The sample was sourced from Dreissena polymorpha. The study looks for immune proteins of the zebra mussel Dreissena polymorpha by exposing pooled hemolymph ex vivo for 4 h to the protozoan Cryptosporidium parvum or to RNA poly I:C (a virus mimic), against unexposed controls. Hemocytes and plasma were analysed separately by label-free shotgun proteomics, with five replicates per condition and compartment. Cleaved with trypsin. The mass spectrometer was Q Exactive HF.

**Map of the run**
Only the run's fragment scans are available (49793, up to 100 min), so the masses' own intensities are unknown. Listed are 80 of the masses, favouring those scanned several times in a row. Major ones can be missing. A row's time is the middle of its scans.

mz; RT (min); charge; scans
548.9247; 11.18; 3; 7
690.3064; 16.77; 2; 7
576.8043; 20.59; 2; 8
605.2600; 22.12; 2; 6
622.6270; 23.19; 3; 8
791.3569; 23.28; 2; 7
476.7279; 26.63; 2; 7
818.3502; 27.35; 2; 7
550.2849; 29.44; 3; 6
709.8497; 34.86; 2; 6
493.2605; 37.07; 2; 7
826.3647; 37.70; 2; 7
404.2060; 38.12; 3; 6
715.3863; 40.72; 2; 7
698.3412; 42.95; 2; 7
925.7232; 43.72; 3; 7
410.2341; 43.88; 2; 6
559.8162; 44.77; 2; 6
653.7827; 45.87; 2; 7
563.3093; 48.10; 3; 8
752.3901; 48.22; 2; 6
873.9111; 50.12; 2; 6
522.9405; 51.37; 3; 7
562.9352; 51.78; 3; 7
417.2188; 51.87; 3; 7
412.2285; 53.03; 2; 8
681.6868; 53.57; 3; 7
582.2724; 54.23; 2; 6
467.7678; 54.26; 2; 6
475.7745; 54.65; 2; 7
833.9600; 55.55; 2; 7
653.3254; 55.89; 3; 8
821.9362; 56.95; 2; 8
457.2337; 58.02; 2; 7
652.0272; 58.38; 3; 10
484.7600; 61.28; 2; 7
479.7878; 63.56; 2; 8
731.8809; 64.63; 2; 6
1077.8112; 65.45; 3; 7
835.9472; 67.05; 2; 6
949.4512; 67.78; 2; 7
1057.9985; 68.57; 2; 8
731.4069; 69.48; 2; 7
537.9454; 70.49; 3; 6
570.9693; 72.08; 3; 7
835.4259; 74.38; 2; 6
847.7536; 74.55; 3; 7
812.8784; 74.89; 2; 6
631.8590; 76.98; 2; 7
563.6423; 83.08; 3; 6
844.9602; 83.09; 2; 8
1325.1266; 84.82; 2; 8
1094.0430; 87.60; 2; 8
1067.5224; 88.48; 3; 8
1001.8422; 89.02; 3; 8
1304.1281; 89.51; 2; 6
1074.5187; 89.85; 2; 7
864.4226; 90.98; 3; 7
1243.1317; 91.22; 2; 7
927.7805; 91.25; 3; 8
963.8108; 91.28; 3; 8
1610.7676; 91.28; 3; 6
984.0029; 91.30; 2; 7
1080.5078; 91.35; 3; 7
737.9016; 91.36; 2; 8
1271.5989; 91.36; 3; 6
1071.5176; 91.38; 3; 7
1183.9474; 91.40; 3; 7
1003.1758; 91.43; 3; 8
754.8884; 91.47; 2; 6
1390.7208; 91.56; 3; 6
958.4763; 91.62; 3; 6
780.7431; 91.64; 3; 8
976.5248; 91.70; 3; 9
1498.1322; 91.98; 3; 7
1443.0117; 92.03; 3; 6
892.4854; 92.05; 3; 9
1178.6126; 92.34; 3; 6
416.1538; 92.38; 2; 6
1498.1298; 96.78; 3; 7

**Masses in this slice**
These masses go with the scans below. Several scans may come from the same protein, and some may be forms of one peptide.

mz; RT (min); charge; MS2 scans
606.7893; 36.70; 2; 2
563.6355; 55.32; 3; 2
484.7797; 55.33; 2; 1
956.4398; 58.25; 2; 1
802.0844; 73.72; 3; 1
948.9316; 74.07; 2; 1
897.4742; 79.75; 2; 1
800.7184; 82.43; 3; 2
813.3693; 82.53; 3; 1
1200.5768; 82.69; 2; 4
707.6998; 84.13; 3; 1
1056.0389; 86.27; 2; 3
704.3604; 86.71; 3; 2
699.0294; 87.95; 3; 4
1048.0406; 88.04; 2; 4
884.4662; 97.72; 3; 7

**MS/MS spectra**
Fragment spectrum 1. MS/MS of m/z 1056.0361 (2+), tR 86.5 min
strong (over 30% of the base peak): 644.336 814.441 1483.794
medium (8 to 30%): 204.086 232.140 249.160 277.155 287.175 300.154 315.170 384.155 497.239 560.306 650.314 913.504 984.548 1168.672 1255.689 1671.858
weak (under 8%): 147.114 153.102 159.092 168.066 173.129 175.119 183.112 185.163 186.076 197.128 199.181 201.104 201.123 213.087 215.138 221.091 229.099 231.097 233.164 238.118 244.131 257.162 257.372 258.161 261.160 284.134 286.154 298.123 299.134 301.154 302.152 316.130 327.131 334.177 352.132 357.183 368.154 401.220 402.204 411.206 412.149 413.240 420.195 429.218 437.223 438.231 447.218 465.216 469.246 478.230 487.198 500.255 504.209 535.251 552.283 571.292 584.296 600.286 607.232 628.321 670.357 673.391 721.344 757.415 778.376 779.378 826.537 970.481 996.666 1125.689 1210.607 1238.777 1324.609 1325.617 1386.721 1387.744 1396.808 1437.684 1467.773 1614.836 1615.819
Ions assigned:
* 175.119 = y1
* 232.140 = y2
* 644.336 = y6
* 757.415 = y7
* 814.441 = y8
* 913.504 = y9
* 984.548 = y10
* 1168.672 = y12
* 1255.689 = y13
* 1483.794 = y15
* 1614.836 = y16
* 1671.858 = y17
* 277.155 = b2
* 497.239 = b4
* 249.160 = a2
* 469.246 = a4
* 173.129 = internal-SL-CO
* 183.112 = internal-SL-H2O
* 201.104 = internal-MP-CO
* 201.123 = internal-SL
* 221.091 = internal-YG
* 229.099 = internal-MP
* 298.123 = internal-PMS-H2O
* 300.154 = internal-GLE
* 316.130 = internal-PMS
* 327.131 = internal-YY
* 352.132 = internal-YGM
* 384.155 = internal-YYG
* 429.218 = internal-PMSL
* 500.255 = internal-PMSLA
* 571.292 = internal-PMSLAA
Likeliest peptide: LYYGMPMSLAAVGLP[Oxidation]GLEGR
Confidence in the match: 70%
Protein: Uncharacterized protein (DPMN_108189, A0A9D4QKP6), if the peptide is right

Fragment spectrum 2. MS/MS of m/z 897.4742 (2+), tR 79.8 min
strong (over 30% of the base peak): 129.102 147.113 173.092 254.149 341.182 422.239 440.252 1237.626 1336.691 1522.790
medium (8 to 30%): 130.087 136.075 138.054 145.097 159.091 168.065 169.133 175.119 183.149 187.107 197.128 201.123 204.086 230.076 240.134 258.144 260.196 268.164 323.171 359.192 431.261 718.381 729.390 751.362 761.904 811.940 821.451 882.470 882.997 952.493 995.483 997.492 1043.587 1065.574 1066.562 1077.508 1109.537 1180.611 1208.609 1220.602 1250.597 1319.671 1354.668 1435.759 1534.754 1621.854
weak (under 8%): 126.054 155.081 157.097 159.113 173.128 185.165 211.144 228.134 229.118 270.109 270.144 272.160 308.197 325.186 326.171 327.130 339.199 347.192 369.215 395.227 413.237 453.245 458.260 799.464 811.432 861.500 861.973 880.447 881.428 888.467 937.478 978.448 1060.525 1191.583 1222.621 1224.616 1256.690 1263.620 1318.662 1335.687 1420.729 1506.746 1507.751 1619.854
Ions assigned:
* 147.113 = y1
* 260.196 = y2
* 431.261 = y4
* 799.464 = y8
* 1043.587 = y10
* 1180.611 = y11
* 1237.626 = y12
* 1336.691 = y13
* 1435.759 = y14
* 718.381 = y14^2
* 1522.790 = y15
* 761.904 = y15^2
* 1621.854 = y16
* 811.432 = y16^2
* 173.092 = b2
* 272.160 = b3
* 359.192 = b4
* 458.260 = b5
* 751.362 = b8
* 995.483 = b10
* 1250.597 = b13
* 1534.754 = b16
* 129.102 = y1-H2O
* 130.087 = y1-NH3
* 1220.602 = y12-NH3
* 1318.662 = y13-H2O
* 1319.671 = y13-NH3
* 155.081 = b2-H2O
* 254.149 = b3-H2O
* 341.182 = b4-H2O
* 440.252 = b5-H2O
* 145.097 = a2
* 888.467 = precursor-H2O^2
* 157.097 = internal-VG
* 159.113 = internal-VS-CO
* 173.128 = internal-TV-CO
* 187.107 = internal-VS
* 201.123 = internal-TV
* 228.134 = internal-NL
* 369.215 = internal-GPTL
* 811.940 = y16^2 M+1
Likeliest peptide: ATVSVVGDIMGPTLGNLK, carrying a sodium ion in place of a proton (+21.982 Da) at an undetermined site
Confidence in the match: 90%
Protein: Uncharacterized protein (DPMN_108189, A0A9D4QKP6)

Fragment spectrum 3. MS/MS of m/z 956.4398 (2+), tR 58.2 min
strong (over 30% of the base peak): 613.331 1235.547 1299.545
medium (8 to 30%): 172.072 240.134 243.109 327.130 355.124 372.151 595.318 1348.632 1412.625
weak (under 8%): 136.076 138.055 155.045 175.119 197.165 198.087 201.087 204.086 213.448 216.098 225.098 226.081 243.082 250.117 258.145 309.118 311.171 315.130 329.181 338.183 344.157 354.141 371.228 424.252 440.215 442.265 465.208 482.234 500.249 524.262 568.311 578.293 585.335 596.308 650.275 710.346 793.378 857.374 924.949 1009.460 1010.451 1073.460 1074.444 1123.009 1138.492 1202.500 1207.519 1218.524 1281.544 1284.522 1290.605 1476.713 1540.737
Ions assigned:
* 175.119 = y1
* 338.183 = y2
* 524.262 = y3
* 710.346 = y4
* 857.374 = y5
* 1073.460 = y7
* 1202.500 = y8
* 1299.545 = y9
* 650.275 = y9^2
* 1412.625 = y10
* 1540.737 = y11
* 172.072 = b2
* 243.109 = b3
* 372.151 = b4
* 500.249 = b5
* 613.331 = b6
* 793.378 = y5-CH4SO
* 1138.492 = y8-CH4SO
* 1235.547 = y9-CH4SO
* 1281.544 = y9-H2O
* 1348.632 = y10-CH4SO
* 155.045 = b2-NH3
* 225.098 = b3-H2O
* 226.081 = b3-NH3
* 354.141 = b4-H2O
* 355.124 = b4-NH3
* 482.234 = b5-H2O
* 595.318 = b6-H2O
* 596.308 = b6-NH3
* 344.157 = a4
* 585.335 = a6
* 201.087 = internal-AE
* 240.134 = internal-EK-H2O
* 258.145 = internal-EK
* 311.171 = internal-AEK-H2O
* 315.130 = internal-NAE
* 329.181 = internal-AEK
* 371.228 = internal-EKI
* 442.265 = internal-AEKI
* 136.076 = immonium Y
Likeliest peptide: GNAEKIPESEM[Oxidation]WWYR
Confidence in the match: 99%
Protein: Uncharacterized protein (DPMN_108189, A0A9D4QKP6)

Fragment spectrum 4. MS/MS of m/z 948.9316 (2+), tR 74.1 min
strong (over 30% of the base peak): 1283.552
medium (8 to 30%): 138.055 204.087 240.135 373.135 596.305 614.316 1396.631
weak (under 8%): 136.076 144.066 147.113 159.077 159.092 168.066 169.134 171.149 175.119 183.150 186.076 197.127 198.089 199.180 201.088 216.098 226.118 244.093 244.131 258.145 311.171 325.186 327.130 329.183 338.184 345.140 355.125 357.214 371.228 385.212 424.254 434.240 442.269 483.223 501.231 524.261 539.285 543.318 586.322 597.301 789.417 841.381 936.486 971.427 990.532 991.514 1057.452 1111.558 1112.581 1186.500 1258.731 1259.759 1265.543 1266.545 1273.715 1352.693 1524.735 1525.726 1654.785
Compared with scan 3, the neutral mass is about 15.02 Da lighter. Shared peaks include that scan's y1, y2 and y3.
Ions assigned:
* 175.119 = y1
* 338.184 = y2
* 524.261 = y3
* 841.381 = y5
* 1057.452 = y7
* 1186.500 = y8
* 1283.552 = y9
* 1396.631 = y10
* 1524.735 = y11
* 244.093 = b3
* 373.135 = b4
* 501.231 = b5
* 614.316 = b6
* 1265.543 = y9-H2O
* 355.125 = b4-H2O
* 483.223 = b5-H2O
* 596.305 = b6-H2O
* 216.098 = a3
* 345.140 = a4
* 586.322 = a6
* 201.088 = internal-AE
* 240.135 = internal-EK-H2O
* 258.145 = internal-EK
* 311.171 = internal-AEK-H2O
* 329.183 = internal-AEK
* 371.228 = internal-EKI
* 442.269 = internal-AEKI
* 136.076 = immonium Y
* 159.092 = immonium W
Likeliest peptide: GN[Deamidated]AEKIPESEMWWYR
Confidence in the match: 95%
Protein: Uncharacterized protein (DPMN_108189, A0A9D4QKP6)

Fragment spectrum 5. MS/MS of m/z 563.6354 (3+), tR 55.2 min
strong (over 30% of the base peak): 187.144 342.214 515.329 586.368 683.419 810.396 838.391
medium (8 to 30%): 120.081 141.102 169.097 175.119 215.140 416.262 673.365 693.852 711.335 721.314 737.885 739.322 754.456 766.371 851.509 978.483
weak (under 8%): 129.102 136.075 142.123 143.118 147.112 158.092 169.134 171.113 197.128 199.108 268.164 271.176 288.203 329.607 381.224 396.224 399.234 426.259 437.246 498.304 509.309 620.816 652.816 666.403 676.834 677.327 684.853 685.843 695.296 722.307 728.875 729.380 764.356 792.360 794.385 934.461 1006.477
Ions assigned:
* 175.119 = y1
* 288.203 = y2
* 416.262 = y3
* 515.329 = y4
* 586.368 = y5
* 683.419 = y6
* 342.214 = y6^2
* 754.456 = y7
* 851.509 = y8
* 426.259 = y8^2
* 737.885 = y14^2
* 215.140 = b2
* 739.322 = b7
* 838.391 = b8
* 1006.477 = b10
* 158.092 = y1-NH3
* 271.176 = y2-NH3
* 399.234 = y3-NH3
* 498.304 = y4-NH3
* 728.875 = y14-H2O^2
* 197.128 = b2-H2O
* 721.314 = b7-H2O
* 187.144 = a2
* 810.396 = a8
* 978.483 = a10
* 141.102 = internal-PA-CO
* 143.118 = internal-AV-CO
* 169.097 = internal-PA
* 171.113 = internal-AV
* 268.164 = internal-VPA
* 396.224 = internal-PAVQ
* 509.309 = internal-PAVQI
Likeliest peptide: TIENTGTVPAPAVQIR plus a sodium ion in place of a proton (+21.982 Da), site not determined
Confidence in the match: 90%
Protein: Uncharacterized protein (DPMN_108189, A0A9D4QKP6)

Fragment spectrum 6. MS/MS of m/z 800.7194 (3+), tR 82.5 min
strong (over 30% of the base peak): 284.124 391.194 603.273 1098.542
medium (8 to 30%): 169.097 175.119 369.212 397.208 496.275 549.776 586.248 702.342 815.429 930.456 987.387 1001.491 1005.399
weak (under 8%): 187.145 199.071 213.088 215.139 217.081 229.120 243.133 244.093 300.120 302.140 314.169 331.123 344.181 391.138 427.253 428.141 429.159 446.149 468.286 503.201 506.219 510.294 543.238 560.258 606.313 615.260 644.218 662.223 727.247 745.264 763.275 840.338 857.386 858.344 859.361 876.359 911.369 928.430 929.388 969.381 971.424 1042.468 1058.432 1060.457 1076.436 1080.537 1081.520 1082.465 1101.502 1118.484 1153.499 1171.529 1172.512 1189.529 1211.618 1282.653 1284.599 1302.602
Ions assigned:
* 175.119 = y1
* 391.194 = y3
* 506.219 = y4
* 603.273 = y5
* 302.140 = y5^2
* 702.342 = y6
* 815.429 = y7
* 930.456 = y8
* 1001.491 = y9
* 1098.542 = y10
* 549.776 = y10^2
* 1211.618 = y11
* 606.313 = y11^2
* 1282.653 = y12
* 244.093 = b3
* 331.123 = b4
* 446.149 = b5
* 662.223 = b7
* 763.275 = b8
* 876.359 = b9
* 1005.399 = b10
* 1118.484 = b11
* 1189.529 = b12
* 1302.602 = b13
* 586.248 = y5-NH3
* 1080.537 = y10-H2O
* 1081.520 = y10-NH3
* 428.141 = b5-H2O
* 644.218 = b7-H2O
* 745.264 = b8-H2O
* 858.344 = b9-H2O
* 987.387 = b10-H2O
* 1171.529 = b12-H2O
* 1284.599 = b13-H2O
* 169.097 = internal-PA
* 187.145 = internal-TI-CO
* 199.071 = internal-ES-H2O
* 213.088 = internal-PD
* 215.139 = internal-TI
* 217.081 = internal-ES
* 229.120 = internal-DL
* 243.133 = internal-IE
* 284.124 = internal-PAD
* 300.120 = internal-PDS
* 314.169 = internal-ELA
* 344.181 = internal-ETI
* 397.208 = internal-LPAD
* 427.253 = internal-IELA
* 429.159 = internal-PDSE
* 496.275 = internal-PADLV
Likeliest peptide: GGESDSETIELALPADLVPDSER
Confidence in the match: 99%
Protein: Uncharacterized protein (DPMN_108189, A0A9D4QKP6)

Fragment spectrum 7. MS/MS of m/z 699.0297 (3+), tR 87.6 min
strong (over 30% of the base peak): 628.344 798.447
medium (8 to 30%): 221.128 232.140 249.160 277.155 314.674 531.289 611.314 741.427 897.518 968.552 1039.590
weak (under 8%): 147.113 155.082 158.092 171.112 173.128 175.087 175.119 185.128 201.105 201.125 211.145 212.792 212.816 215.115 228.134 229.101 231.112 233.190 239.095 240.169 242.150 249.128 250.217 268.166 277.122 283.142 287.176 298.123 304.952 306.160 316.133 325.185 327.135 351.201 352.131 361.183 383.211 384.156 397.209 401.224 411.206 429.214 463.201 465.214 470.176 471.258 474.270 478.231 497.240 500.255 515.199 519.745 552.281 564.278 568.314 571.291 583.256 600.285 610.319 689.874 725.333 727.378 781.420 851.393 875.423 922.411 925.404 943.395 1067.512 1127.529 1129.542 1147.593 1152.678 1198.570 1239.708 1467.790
Ions assigned:
* 175.119 = y1
* 232.140 = y2
* 361.183 = y3
* 474.270 = y4
* 531.289 = y5
* 628.344 = y6
* 314.674 = y6^2
* 741.427 = y7
* 798.447 = y8
* 897.518 = y9
* 968.552 = y10
* 1039.590 = y11
* 1152.678 = y12
* 1239.708 = y13
* 1467.790 = y15
* 277.155 = b2
* 497.240 = b4
* 725.333 = b6
* 1127.529 = b10
* 1198.570 = b11
* 158.092 = y1-NH3
* 215.115 = y2-NH3
* 611.314 = y6-NH3
* 306.160 = y6-NH3^2
* 781.420 = y8-NH3
* 925.404 = b8-H2O
* 249.160 = a2
* 155.082 = internal-PG
* 171.112 = internal-AV
* 173.128 = internal-SL-CO
* 185.128 = internal-LA
* 201.105 = internal-MP-CO
* 201.125 = internal-SL
* 211.145 = internal-LP
* 228.134 = internal-AVG
* 229.101 = internal-MP
* 242.150 = internal-AAV
* 268.166 = internal-GLP
* 298.123 = internal-PMS-H2O
* 316.133 = internal-PMS
* 325.185 = internal-GLPG
* 327.135 = internal-YY
* 352.131 = internal-YGM
* 384.156 = internal-YYG
* 397.209 = internal-PGLE
* 429.214 = internal-PMSL
* 500.255 = internal-PMSLA
* 515.199 = internal-YYGM
* 571.291 = internal-PMSLAA
Likeliest peptide: LYYGMPMSLAAVGLPGLEGR
Confidence in the match: 99%
Protein: Uncharacterized protein (DPMN_108189, A0A9D4QKP6)

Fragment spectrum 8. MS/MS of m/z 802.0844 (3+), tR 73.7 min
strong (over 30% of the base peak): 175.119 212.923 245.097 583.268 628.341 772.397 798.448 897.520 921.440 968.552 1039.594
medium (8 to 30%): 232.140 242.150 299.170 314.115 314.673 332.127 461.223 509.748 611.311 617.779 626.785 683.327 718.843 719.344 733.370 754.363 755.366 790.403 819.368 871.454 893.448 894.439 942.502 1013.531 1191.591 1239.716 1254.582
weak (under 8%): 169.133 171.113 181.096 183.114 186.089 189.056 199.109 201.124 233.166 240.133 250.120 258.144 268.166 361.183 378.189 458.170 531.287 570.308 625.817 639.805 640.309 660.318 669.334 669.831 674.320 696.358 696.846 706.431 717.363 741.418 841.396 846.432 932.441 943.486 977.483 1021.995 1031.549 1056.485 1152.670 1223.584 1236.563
Against scan 7, this peptide measures about 309.16 Da heavier. The peaks in common include scan 7's y6^2, y7, y8, y9, y10, y11, y12 and y13.
Ions assigned:
* 175.119 = y1
* 232.140 = y2
* 361.183 = y3
* 181.096 = y3^2
* 531.287 = y5
* 628.341 = y6
* 314.673 = y6^2
* 741.418 = y7
* 798.448 = y8
* 897.520 = y9
* 968.552 = y10
* 1039.594 = y11
* 1152.670 = y12
* 1239.716 = y13
* 570.308 = b4
* 733.370 = b5
* 790.403 = b6
* 921.440 = b7
* 461.223 = b7^2
* 509.748 = b8^2
* 583.268 = b9^2
* 626.785 = b10^2
* 683.327 = b11^2
* 718.843 = b12^2
* 754.363 = b13^2
* 611.311 = y6-NH3
* 772.397 = b6-H2O
* 617.779 = b10-H2O^2
* 674.320 = b11-H2O^2
* 1013.531 = b19-H2O^2
* 893.448 = a7
* 171.113 = internal-AV
* 183.114 = internal-SL-H2O
* 201.124 = internal-SL
* 242.150 = internal-AAV
* 245.097 = internal-PM[Oxidation]
* 268.166 = internal-GLP
* 299.170 = internal-AAVG
* 314.115 = internal-PM[Oxidation]S-H2O
* 332.127 = internal-PM[Oxidation]S
* 719.344 = b12^2 M+1
Likeliest peptide: HRLYYGMPM[Oxidation]SLAAVGLPGLEGR
Confidence in the match: 99%
Protein: Uncharacterized protein (DPMN_108189, A0A9D4QKP6)

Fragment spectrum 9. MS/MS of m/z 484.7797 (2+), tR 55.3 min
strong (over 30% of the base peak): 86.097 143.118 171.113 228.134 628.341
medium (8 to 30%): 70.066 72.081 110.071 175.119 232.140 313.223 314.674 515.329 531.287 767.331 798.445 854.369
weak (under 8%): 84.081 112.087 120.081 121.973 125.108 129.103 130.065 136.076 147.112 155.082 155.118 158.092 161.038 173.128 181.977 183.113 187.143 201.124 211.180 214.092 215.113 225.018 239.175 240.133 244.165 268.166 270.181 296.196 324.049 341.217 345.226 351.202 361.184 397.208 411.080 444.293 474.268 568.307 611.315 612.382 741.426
Compared with scan 7, this peptide measures about 1126.52 Da lighter. The peaks in common include scan 7's y2, y3, y4, y5, y6, y6^2, y7 and y8.
Ions assigned:
* 175.119 = y1
* 232.140 = y2
* 361.184 = y3
* 474.268 = y4
* 531.287 = y5
* 628.341 = y6
* 314.674 = y6^2
* 741.426 = y7
* 798.445 = y8
* 171.113 = b2
* 228.134 = b3
* 341.217 = b4
* 158.092 = y1-NH3
* 215.113 = y2-NH3
* 611.315 = y6-NH3
* 143.118 = a2
* 313.223 = a4
* 155.082 = internal-PG
* 268.166 = internal-GLP
* 270.181 = internal-VGL
* 397.208 = internal-PGLE
* 70.066 = immonium P
* 72.081 = immonium V
* 86.097 = immonium L/I
* 112.087 = immonium R-NH3
Likeliest peptide: AVGLPGLEGR
Confidence in the match: 99%
Protein: Uncharacterized protein (DPMN_108189, A0A9D4QKP6)

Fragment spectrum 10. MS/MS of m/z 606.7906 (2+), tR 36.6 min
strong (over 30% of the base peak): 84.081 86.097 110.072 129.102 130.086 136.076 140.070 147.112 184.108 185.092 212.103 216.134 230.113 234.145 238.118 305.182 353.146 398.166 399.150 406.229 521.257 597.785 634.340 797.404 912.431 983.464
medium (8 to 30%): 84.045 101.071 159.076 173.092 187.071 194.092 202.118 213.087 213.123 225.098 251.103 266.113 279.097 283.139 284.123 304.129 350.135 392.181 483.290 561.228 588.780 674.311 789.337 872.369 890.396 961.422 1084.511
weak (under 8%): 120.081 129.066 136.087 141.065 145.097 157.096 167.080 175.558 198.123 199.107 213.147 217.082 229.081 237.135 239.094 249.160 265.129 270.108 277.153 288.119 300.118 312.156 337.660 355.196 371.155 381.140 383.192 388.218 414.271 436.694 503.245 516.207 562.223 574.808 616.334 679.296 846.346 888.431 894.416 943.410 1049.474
Ions assigned:
* 147.112 = y1
* 234.145 = y2
* 305.182 = y3
* 406.229 = y4
* 521.257 = y5
* 634.340 = y6
* 797.404 = y7
* 912.431 = y8
* 983.464 = y9
* 1084.511 = y10
* 230.113 = b2
* 129.102 = y1-H2O
* 130.086 = y1-NH3
* 216.134 = y2-H2O
* 388.218 = y4-H2O
* 503.245 = y5-H2O
* 616.334 = y6-H2O
* 894.416 = y8-H2O
* 212.103 = b2-H2O
* 213.087 = b2-NH3
* 283.139 = b3-H2O
* 284.123 = b3-NH3
* 398.166 = b4-H2O
* 399.150 = b4-NH3
* 561.228 = b5-H2O
* 674.311 = b6-H2O
* 789.337 = b7-H2O
* 890.396 = b8-H2O
* 961.422 = b9-H2O
* 101.071 = a1
* 202.118 = a2
* 597.785 = precursor-H2O^2
* 141.065 = internal-AS-H2O
* 145.097 = internal-TA-CO
* 159.076 = internal-AS
* 173.092 = internal-TA
* 187.071 = internal-AD
* 217.082 = internal-DT
* 249.160 = internal-YL-CO
* 251.103 = internal-DY-CO
* 270.108 = internal-TAD-H2O
* 277.153 = internal-YL
* 279.097 = internal-DY
* 288.119 = internal-TAD
* 350.135 = internal-ADY
* 392.181 = internal-DYL
* 84.045 = immonium Q-NH3
* 84.081 = immonium K-NH3
* 86.097 = immonium L/I
* 136.076 = immonium Y
Likeliest peptide: QTADYLDTASK
Confidence in the match: 99%
Protein: Uncharacterized protein (DPMN_108189, A0A9D4QKP6)

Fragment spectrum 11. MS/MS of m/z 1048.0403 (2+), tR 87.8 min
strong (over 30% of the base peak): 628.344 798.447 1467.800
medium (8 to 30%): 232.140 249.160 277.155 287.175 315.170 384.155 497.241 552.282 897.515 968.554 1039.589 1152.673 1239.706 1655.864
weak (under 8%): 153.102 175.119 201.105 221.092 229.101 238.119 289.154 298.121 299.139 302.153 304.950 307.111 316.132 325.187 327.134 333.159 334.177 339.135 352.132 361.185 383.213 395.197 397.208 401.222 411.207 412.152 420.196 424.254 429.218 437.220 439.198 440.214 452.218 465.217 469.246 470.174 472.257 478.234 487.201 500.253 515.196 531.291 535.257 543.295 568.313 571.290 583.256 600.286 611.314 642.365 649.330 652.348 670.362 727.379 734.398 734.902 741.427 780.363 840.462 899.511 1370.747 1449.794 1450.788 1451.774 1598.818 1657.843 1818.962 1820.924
The same neutral mass as scan 7, at another charge and at about the same time. Shared peaks include scan 7's y7, y8, y9, y10, y11, y12, y13 and y15.
Ions assigned:
* 175.119 = y1
* 232.140 = y2
* 361.185 = y3
* 531.291 = y5
* 628.344 = y6
* 741.427 = y7
* 798.447 = y8
* 897.515 = y9
* 968.554 = y10
* 1039.589 = y11
* 1152.673 = y12
* 1239.706 = y13
* 1370.747 = y14
* 1467.800 = y15
* 734.398 = y15^2
* 1655.864 = y17
* 277.155 = b2
* 440.214 = b3
* 497.241 = b4
* 611.314 = y6-NH3
* 1449.794 = y15-H2O
* 249.160 = a2
* 469.246 = a4
* 201.105 = internal-MP-CO
* 221.092 = internal-YG
* 229.101 = internal-MP
* 298.121 = internal-PMS-H2O
* 299.139 = internal-YY-CO
* 316.132 = internal-PMS
* 325.187 = internal-GLPG
* 327.134 = internal-YY
* 352.132 = internal-YGM
* 384.155 = internal-YYG
* 397.208 = internal-PGLE
* 429.218 = internal-PMSL
* 500.253 = internal-PMSLA
* 515.196 = internal-YYGM
* 571.290 = internal-PMSLAA
* 734.902 = y15^2 M+1
* 1450.788 = y15-H2O M+1
Likeliest peptide: LYYGMPMSLAAVGLPGLEGR
Confidence in the match: 99%
Protein: Uncharacterized protein (DPMN_108189, A0A9D4QKP6)

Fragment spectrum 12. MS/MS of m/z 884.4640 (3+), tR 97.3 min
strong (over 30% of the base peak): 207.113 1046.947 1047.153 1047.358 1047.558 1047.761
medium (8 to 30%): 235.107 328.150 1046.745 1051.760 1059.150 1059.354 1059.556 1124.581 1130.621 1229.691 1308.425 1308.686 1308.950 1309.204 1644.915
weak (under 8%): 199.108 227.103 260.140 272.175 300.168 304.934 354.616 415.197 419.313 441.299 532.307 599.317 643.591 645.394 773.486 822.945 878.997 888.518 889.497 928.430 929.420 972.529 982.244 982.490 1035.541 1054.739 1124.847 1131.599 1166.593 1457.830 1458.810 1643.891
Ions assigned:
* 532.307 = y5
* 645.394 = y6
* 888.518 = y8
* 1130.621 = y10
* 1229.691 = y11
* 1457.830 = y13
* 1643.891 = y14
* 878.997 = y15^2
* 235.107 = b2
* 207.113 = a2
Likeliest peptide: SFFPETWLWDIVELGK[Carboxymethyl]IGQLSK
Confidence in the match: 25%
Protein: Uncharacterized protein (DPMN_108189, A0A9D4QKP6), if the peptide is right

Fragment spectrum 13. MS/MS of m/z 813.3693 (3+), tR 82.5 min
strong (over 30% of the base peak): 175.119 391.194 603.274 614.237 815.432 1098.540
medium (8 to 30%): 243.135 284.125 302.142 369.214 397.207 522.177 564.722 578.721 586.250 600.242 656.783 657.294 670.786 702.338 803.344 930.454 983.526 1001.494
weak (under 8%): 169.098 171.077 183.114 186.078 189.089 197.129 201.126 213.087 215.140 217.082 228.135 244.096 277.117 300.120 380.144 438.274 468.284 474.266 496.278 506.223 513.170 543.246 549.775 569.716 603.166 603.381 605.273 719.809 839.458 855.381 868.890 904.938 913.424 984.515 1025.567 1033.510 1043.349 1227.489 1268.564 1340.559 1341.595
Against scan 6, this peptide measures about 37.95 Da heavier. The peaks in common include that scan's y5, y5^2, y6, y7, y8, y9, y10 and y10^2. Moved by the same mass: that scan's b10 to 1043.349, b12 to 1227.489, b13 to 1340.559.
Ions assigned:
* 175.119 = y1
* 391.194 = y3
* 506.223 = y4
* 603.274 = y5
* 302.142 = y5^2
* 702.338 = y6
* 815.432 = y7
* 930.454 = y8
* 1001.494 = y9
* 1098.540 = y10
* 549.775 = y10^2
* 244.096 = b3
* 1043.349 = b10
* 1227.489 = b12
* 1340.559 = b13
* 586.250 = y5-NH3
* 913.424 = y8-NH3
* 169.098 = internal-PA
* 189.089 = internal-ES-CO
* 197.129 = internal-VP
* 213.087 = internal-PD
* 215.140 = internal-TI
* 217.082 = internal-ES
* 243.135 = internal-IE
* 284.125 = internal-PAD
* 300.120 = internal-PDS
* 397.207 = internal-LPAD
* 496.278 = internal-PADLV
Likeliest peptide: GGESDSETIELALPADLVPDSER + a calcium ion in place of two protons (+37.947 Da) (site open)
Confidence in the match: 90%
Protein: Uncharacterized protein (DPMN_108189, A0A9D4QKP6)

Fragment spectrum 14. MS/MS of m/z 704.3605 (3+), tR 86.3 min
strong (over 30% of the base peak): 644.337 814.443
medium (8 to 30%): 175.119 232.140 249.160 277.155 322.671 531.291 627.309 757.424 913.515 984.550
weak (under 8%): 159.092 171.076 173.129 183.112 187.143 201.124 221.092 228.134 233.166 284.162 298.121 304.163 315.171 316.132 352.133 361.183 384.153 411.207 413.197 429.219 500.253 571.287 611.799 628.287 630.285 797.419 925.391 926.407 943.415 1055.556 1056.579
Relative to scan 7, the neutral mass is about 15.99 Da heavier. The peaks in common include that scan's b2, y1, y2, y3 and y5. Moved by the same mass, divided by the ion's charge: scan 7's y6 to 644.337, y6^2 to 322.671, y7 to 757.424, y8 to 814.443, y9 to 913.515.
Ions assigned:
* 175.119 = y1
* 232.140 = y2
* 361.183 = y3
* 531.291 = y5
* 644.337 = y6
* 322.671 = y6^2
* 757.424 = y7
* 814.443 = y8
* 913.515 = y9
* 984.550 = y10
* 277.155 = b2
* 628.287 = b5
* 943.415 = b8
* 627.309 = y6-NH3
* 797.419 = y8-NH3
* 925.391 = b8-H2O
* 249.160 = a2
* 171.076 = internal-P[Oxidation]G
* 173.129 = internal-SL-CO
* 183.112 = internal-SL-H2O
* 201.124 = internal-SL
* 221.092 = internal-YG
* 228.134 = internal-AVG
* 284.162 = internal-GLP[Oxidation]
* 298.121 = internal-PMS-H2O
* 316.132 = internal-PMS
* 352.133 = internal-YGM
* 429.219 = internal-PMSL
* 500.253 = internal-PMSLA
Likeliest peptide: LYYGMPMSLAAVGLP[Oxidation]GLEGR
Confidence in the match: 90%
Protein: Uncharacterized protein (DPMN_108189, A0A9D4QKP6)

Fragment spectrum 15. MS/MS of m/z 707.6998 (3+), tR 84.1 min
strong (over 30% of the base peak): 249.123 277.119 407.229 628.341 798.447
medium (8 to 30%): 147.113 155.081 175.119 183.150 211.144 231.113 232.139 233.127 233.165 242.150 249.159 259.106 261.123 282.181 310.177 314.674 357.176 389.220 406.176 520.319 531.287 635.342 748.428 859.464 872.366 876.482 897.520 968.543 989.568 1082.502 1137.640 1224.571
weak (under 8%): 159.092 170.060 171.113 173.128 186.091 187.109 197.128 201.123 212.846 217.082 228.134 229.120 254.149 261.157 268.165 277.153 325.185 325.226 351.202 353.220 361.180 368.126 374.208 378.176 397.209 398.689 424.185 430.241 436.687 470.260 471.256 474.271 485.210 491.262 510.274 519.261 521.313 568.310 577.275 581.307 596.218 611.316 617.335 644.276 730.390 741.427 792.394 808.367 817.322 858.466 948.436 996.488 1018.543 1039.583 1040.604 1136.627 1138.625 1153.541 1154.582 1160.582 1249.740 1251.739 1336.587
Ions assigned:
* 175.119 = y1
* 232.139 = y2
* 361.180 = y3
* 474.271 = y4
* 531.287 = y5
* 628.341 = y6
* 314.674 = y6^2
* 741.427 = y7
* 798.447 = y8
* 897.520 = y9
* 968.543 = y10
* 1039.583 = y11
* 1082.502 = b9
* 1153.541 = b10
* 1224.571 = b11
* 229.120 = y4-NH3^2
* 611.316 = y6-NH3
* 228.134 = internal-AVG
* 242.150 = internal-AAV
* 268.165 = internal-GLP
* 325.185 = internal-GLPG
* 357.176 = internal-GLEG
* 397.209 = internal-PGLE
Likeliest peptide: [Delta:H(2)C(2)]-LYYGMPMSLAAVGLPGLEGR
Confidence in the match: 25%
Protein: Uncharacterized protein (DPMN_108189, A0A9D4QKP6), if the peptide is right

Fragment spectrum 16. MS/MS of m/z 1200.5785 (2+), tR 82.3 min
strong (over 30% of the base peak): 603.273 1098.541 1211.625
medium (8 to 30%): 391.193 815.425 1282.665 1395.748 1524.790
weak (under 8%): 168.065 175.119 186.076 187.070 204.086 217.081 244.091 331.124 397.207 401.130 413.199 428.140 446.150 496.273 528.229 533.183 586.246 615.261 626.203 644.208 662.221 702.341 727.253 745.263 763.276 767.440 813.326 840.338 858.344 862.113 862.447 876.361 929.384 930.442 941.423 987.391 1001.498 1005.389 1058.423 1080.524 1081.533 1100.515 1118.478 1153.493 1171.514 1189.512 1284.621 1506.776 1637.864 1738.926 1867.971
The same neutral mass as scan 6, at another charge and at about the same time. Shared peaks include scan 6's y5, y6, y7, y8, y9, y10, y11 and y12.
Ions assigned:
* 175.119 = y1
* 391.193 = y3
* 603.273 = y5
* 702.341 = y6
* 815.425 = y7
* 930.442 = y8
* 1001.498 = y9
* 1098.541 = y10
* 1211.625 = y11
* 1282.665 = y12
* 1395.748 = y13
* 1524.790 = y14
* 1637.864 = y15
* 1738.926 = y16
* 1867.971 = y17
* 244.091 = b3
* 331.124 = b4
* 446.150 = b5
* 533.183 = b6
* 662.221 = b7
* 763.276 = b8
* 876.361 = b9
* 1005.389 = b10
* 1118.478 = b11
* 1189.512 = b12
* 586.246 = y5-NH3
* 1080.524 = y10-H2O
* 1081.533 = y10-NH3
* 1506.776 = y14-H2O
* 428.140 = b5-H2O
* 644.208 = b7-H2O
* 745.263 = b8-H2O
* 858.344 = b9-H2O
* 987.391 = b10-H2O
* 1171.514 = b12-H2O
* 187.070 = internal-GE
* 217.081 = internal-ES
* 397.207 = internal-LPAD
* 496.273 = internal-PADLV
Likeliest peptide: GGESDSETIELALPADLVPDSER
Confidence in the match: 99%
Protein: Uncharacterized protein (DPMN_108189, A0A9D4QKP6)

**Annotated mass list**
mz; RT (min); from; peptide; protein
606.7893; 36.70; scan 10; QTADYLDTASK; Uncharacterized protein (A0A9D4QKP6)
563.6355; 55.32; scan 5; TIENTGTVPAPAVQIR and a sodium ion in place of a proton (+21.982 Da), position not fixed by the fragments; Uncharacterized protein (A0A9D4QKP6)
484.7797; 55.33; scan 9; AVGLPGLEGR; Uncharacterized protein (A0A9D4QKP6)
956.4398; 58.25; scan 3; GNAEKIPESEM[Oxidation]WWYR; Uncharacterized protein (A0A9D4QKP6)
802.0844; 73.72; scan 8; HRLYYGMPM[Oxidation]SLAAVGLPGLEGR; Uncharacterized protein (A0A9D4QKP6)
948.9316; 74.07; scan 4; GN[Deamidated]AEKIPESEMWWYR; Uncharacterized protein (A0A9D4QKP6)
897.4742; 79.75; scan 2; ATVSVVGDIMGPTLGNLK and a sodium ion in place of a proton (+21.982 Da), position not fixed by the fragments; Uncharacterized protein (A0A9D4QKP6)
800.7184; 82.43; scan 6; GGESDSETIELALPADLVPDSER; Uncharacterized protein (A0A9D4QKP6)
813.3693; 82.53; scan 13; GGESDSETIELALPADLVPDSER, carrying a calcium ion in place of two protons (+37.947 Da) at an undetermined site; Uncharacterized protein (A0A9D4QKP6)
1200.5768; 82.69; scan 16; GGESDSETIELALPADLVPDSER; Uncharacterized protein (A0A9D4QKP6)
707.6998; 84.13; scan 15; [Delta:H(2)C(2)]-LYYGMPMSLAAVGLPGLEGR (only a guess); Uncharacterized protein (A0A9D4QKP6), if the peptide is right
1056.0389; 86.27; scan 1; LYYGMPMSLAAVGLP[Oxidation]GLEGR (uncertain); Uncharacterized protein (A0A9D4QKP6), if the peptide is right
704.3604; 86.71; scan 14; LYYGMPMSLAAVGLP[Oxidation]GLEGR; Uncharacterized protein (A0A9D4QKP6)
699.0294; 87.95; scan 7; LYYGMPMSLAAVGLPGLEGR; Uncharacterized protein (A0A9D4QKP6)
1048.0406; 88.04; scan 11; LYYGMPMSLAAVGLPGLEGR; Uncharacterized protein (A0A9D4QKP6)
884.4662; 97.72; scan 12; SFFPETWLWDIVELGK[Carboxymethyl]IGQLSK (only a guess); Uncharacterized protein (A0A9D4QKP6), if the peptide is right

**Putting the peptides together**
- Scans 2, 3, 4, 5, 6, 7, 8, 9, 10, 11, 13, 14 and 16: 8 peptides of Uncharacterized protein (DPMN_108189, A0A9D4QKP6). These scans cover residues 51-83, 85-100, 292-332 and 554-568 of its 1010 residues. Scans 1, 12 and 15 may belong here too.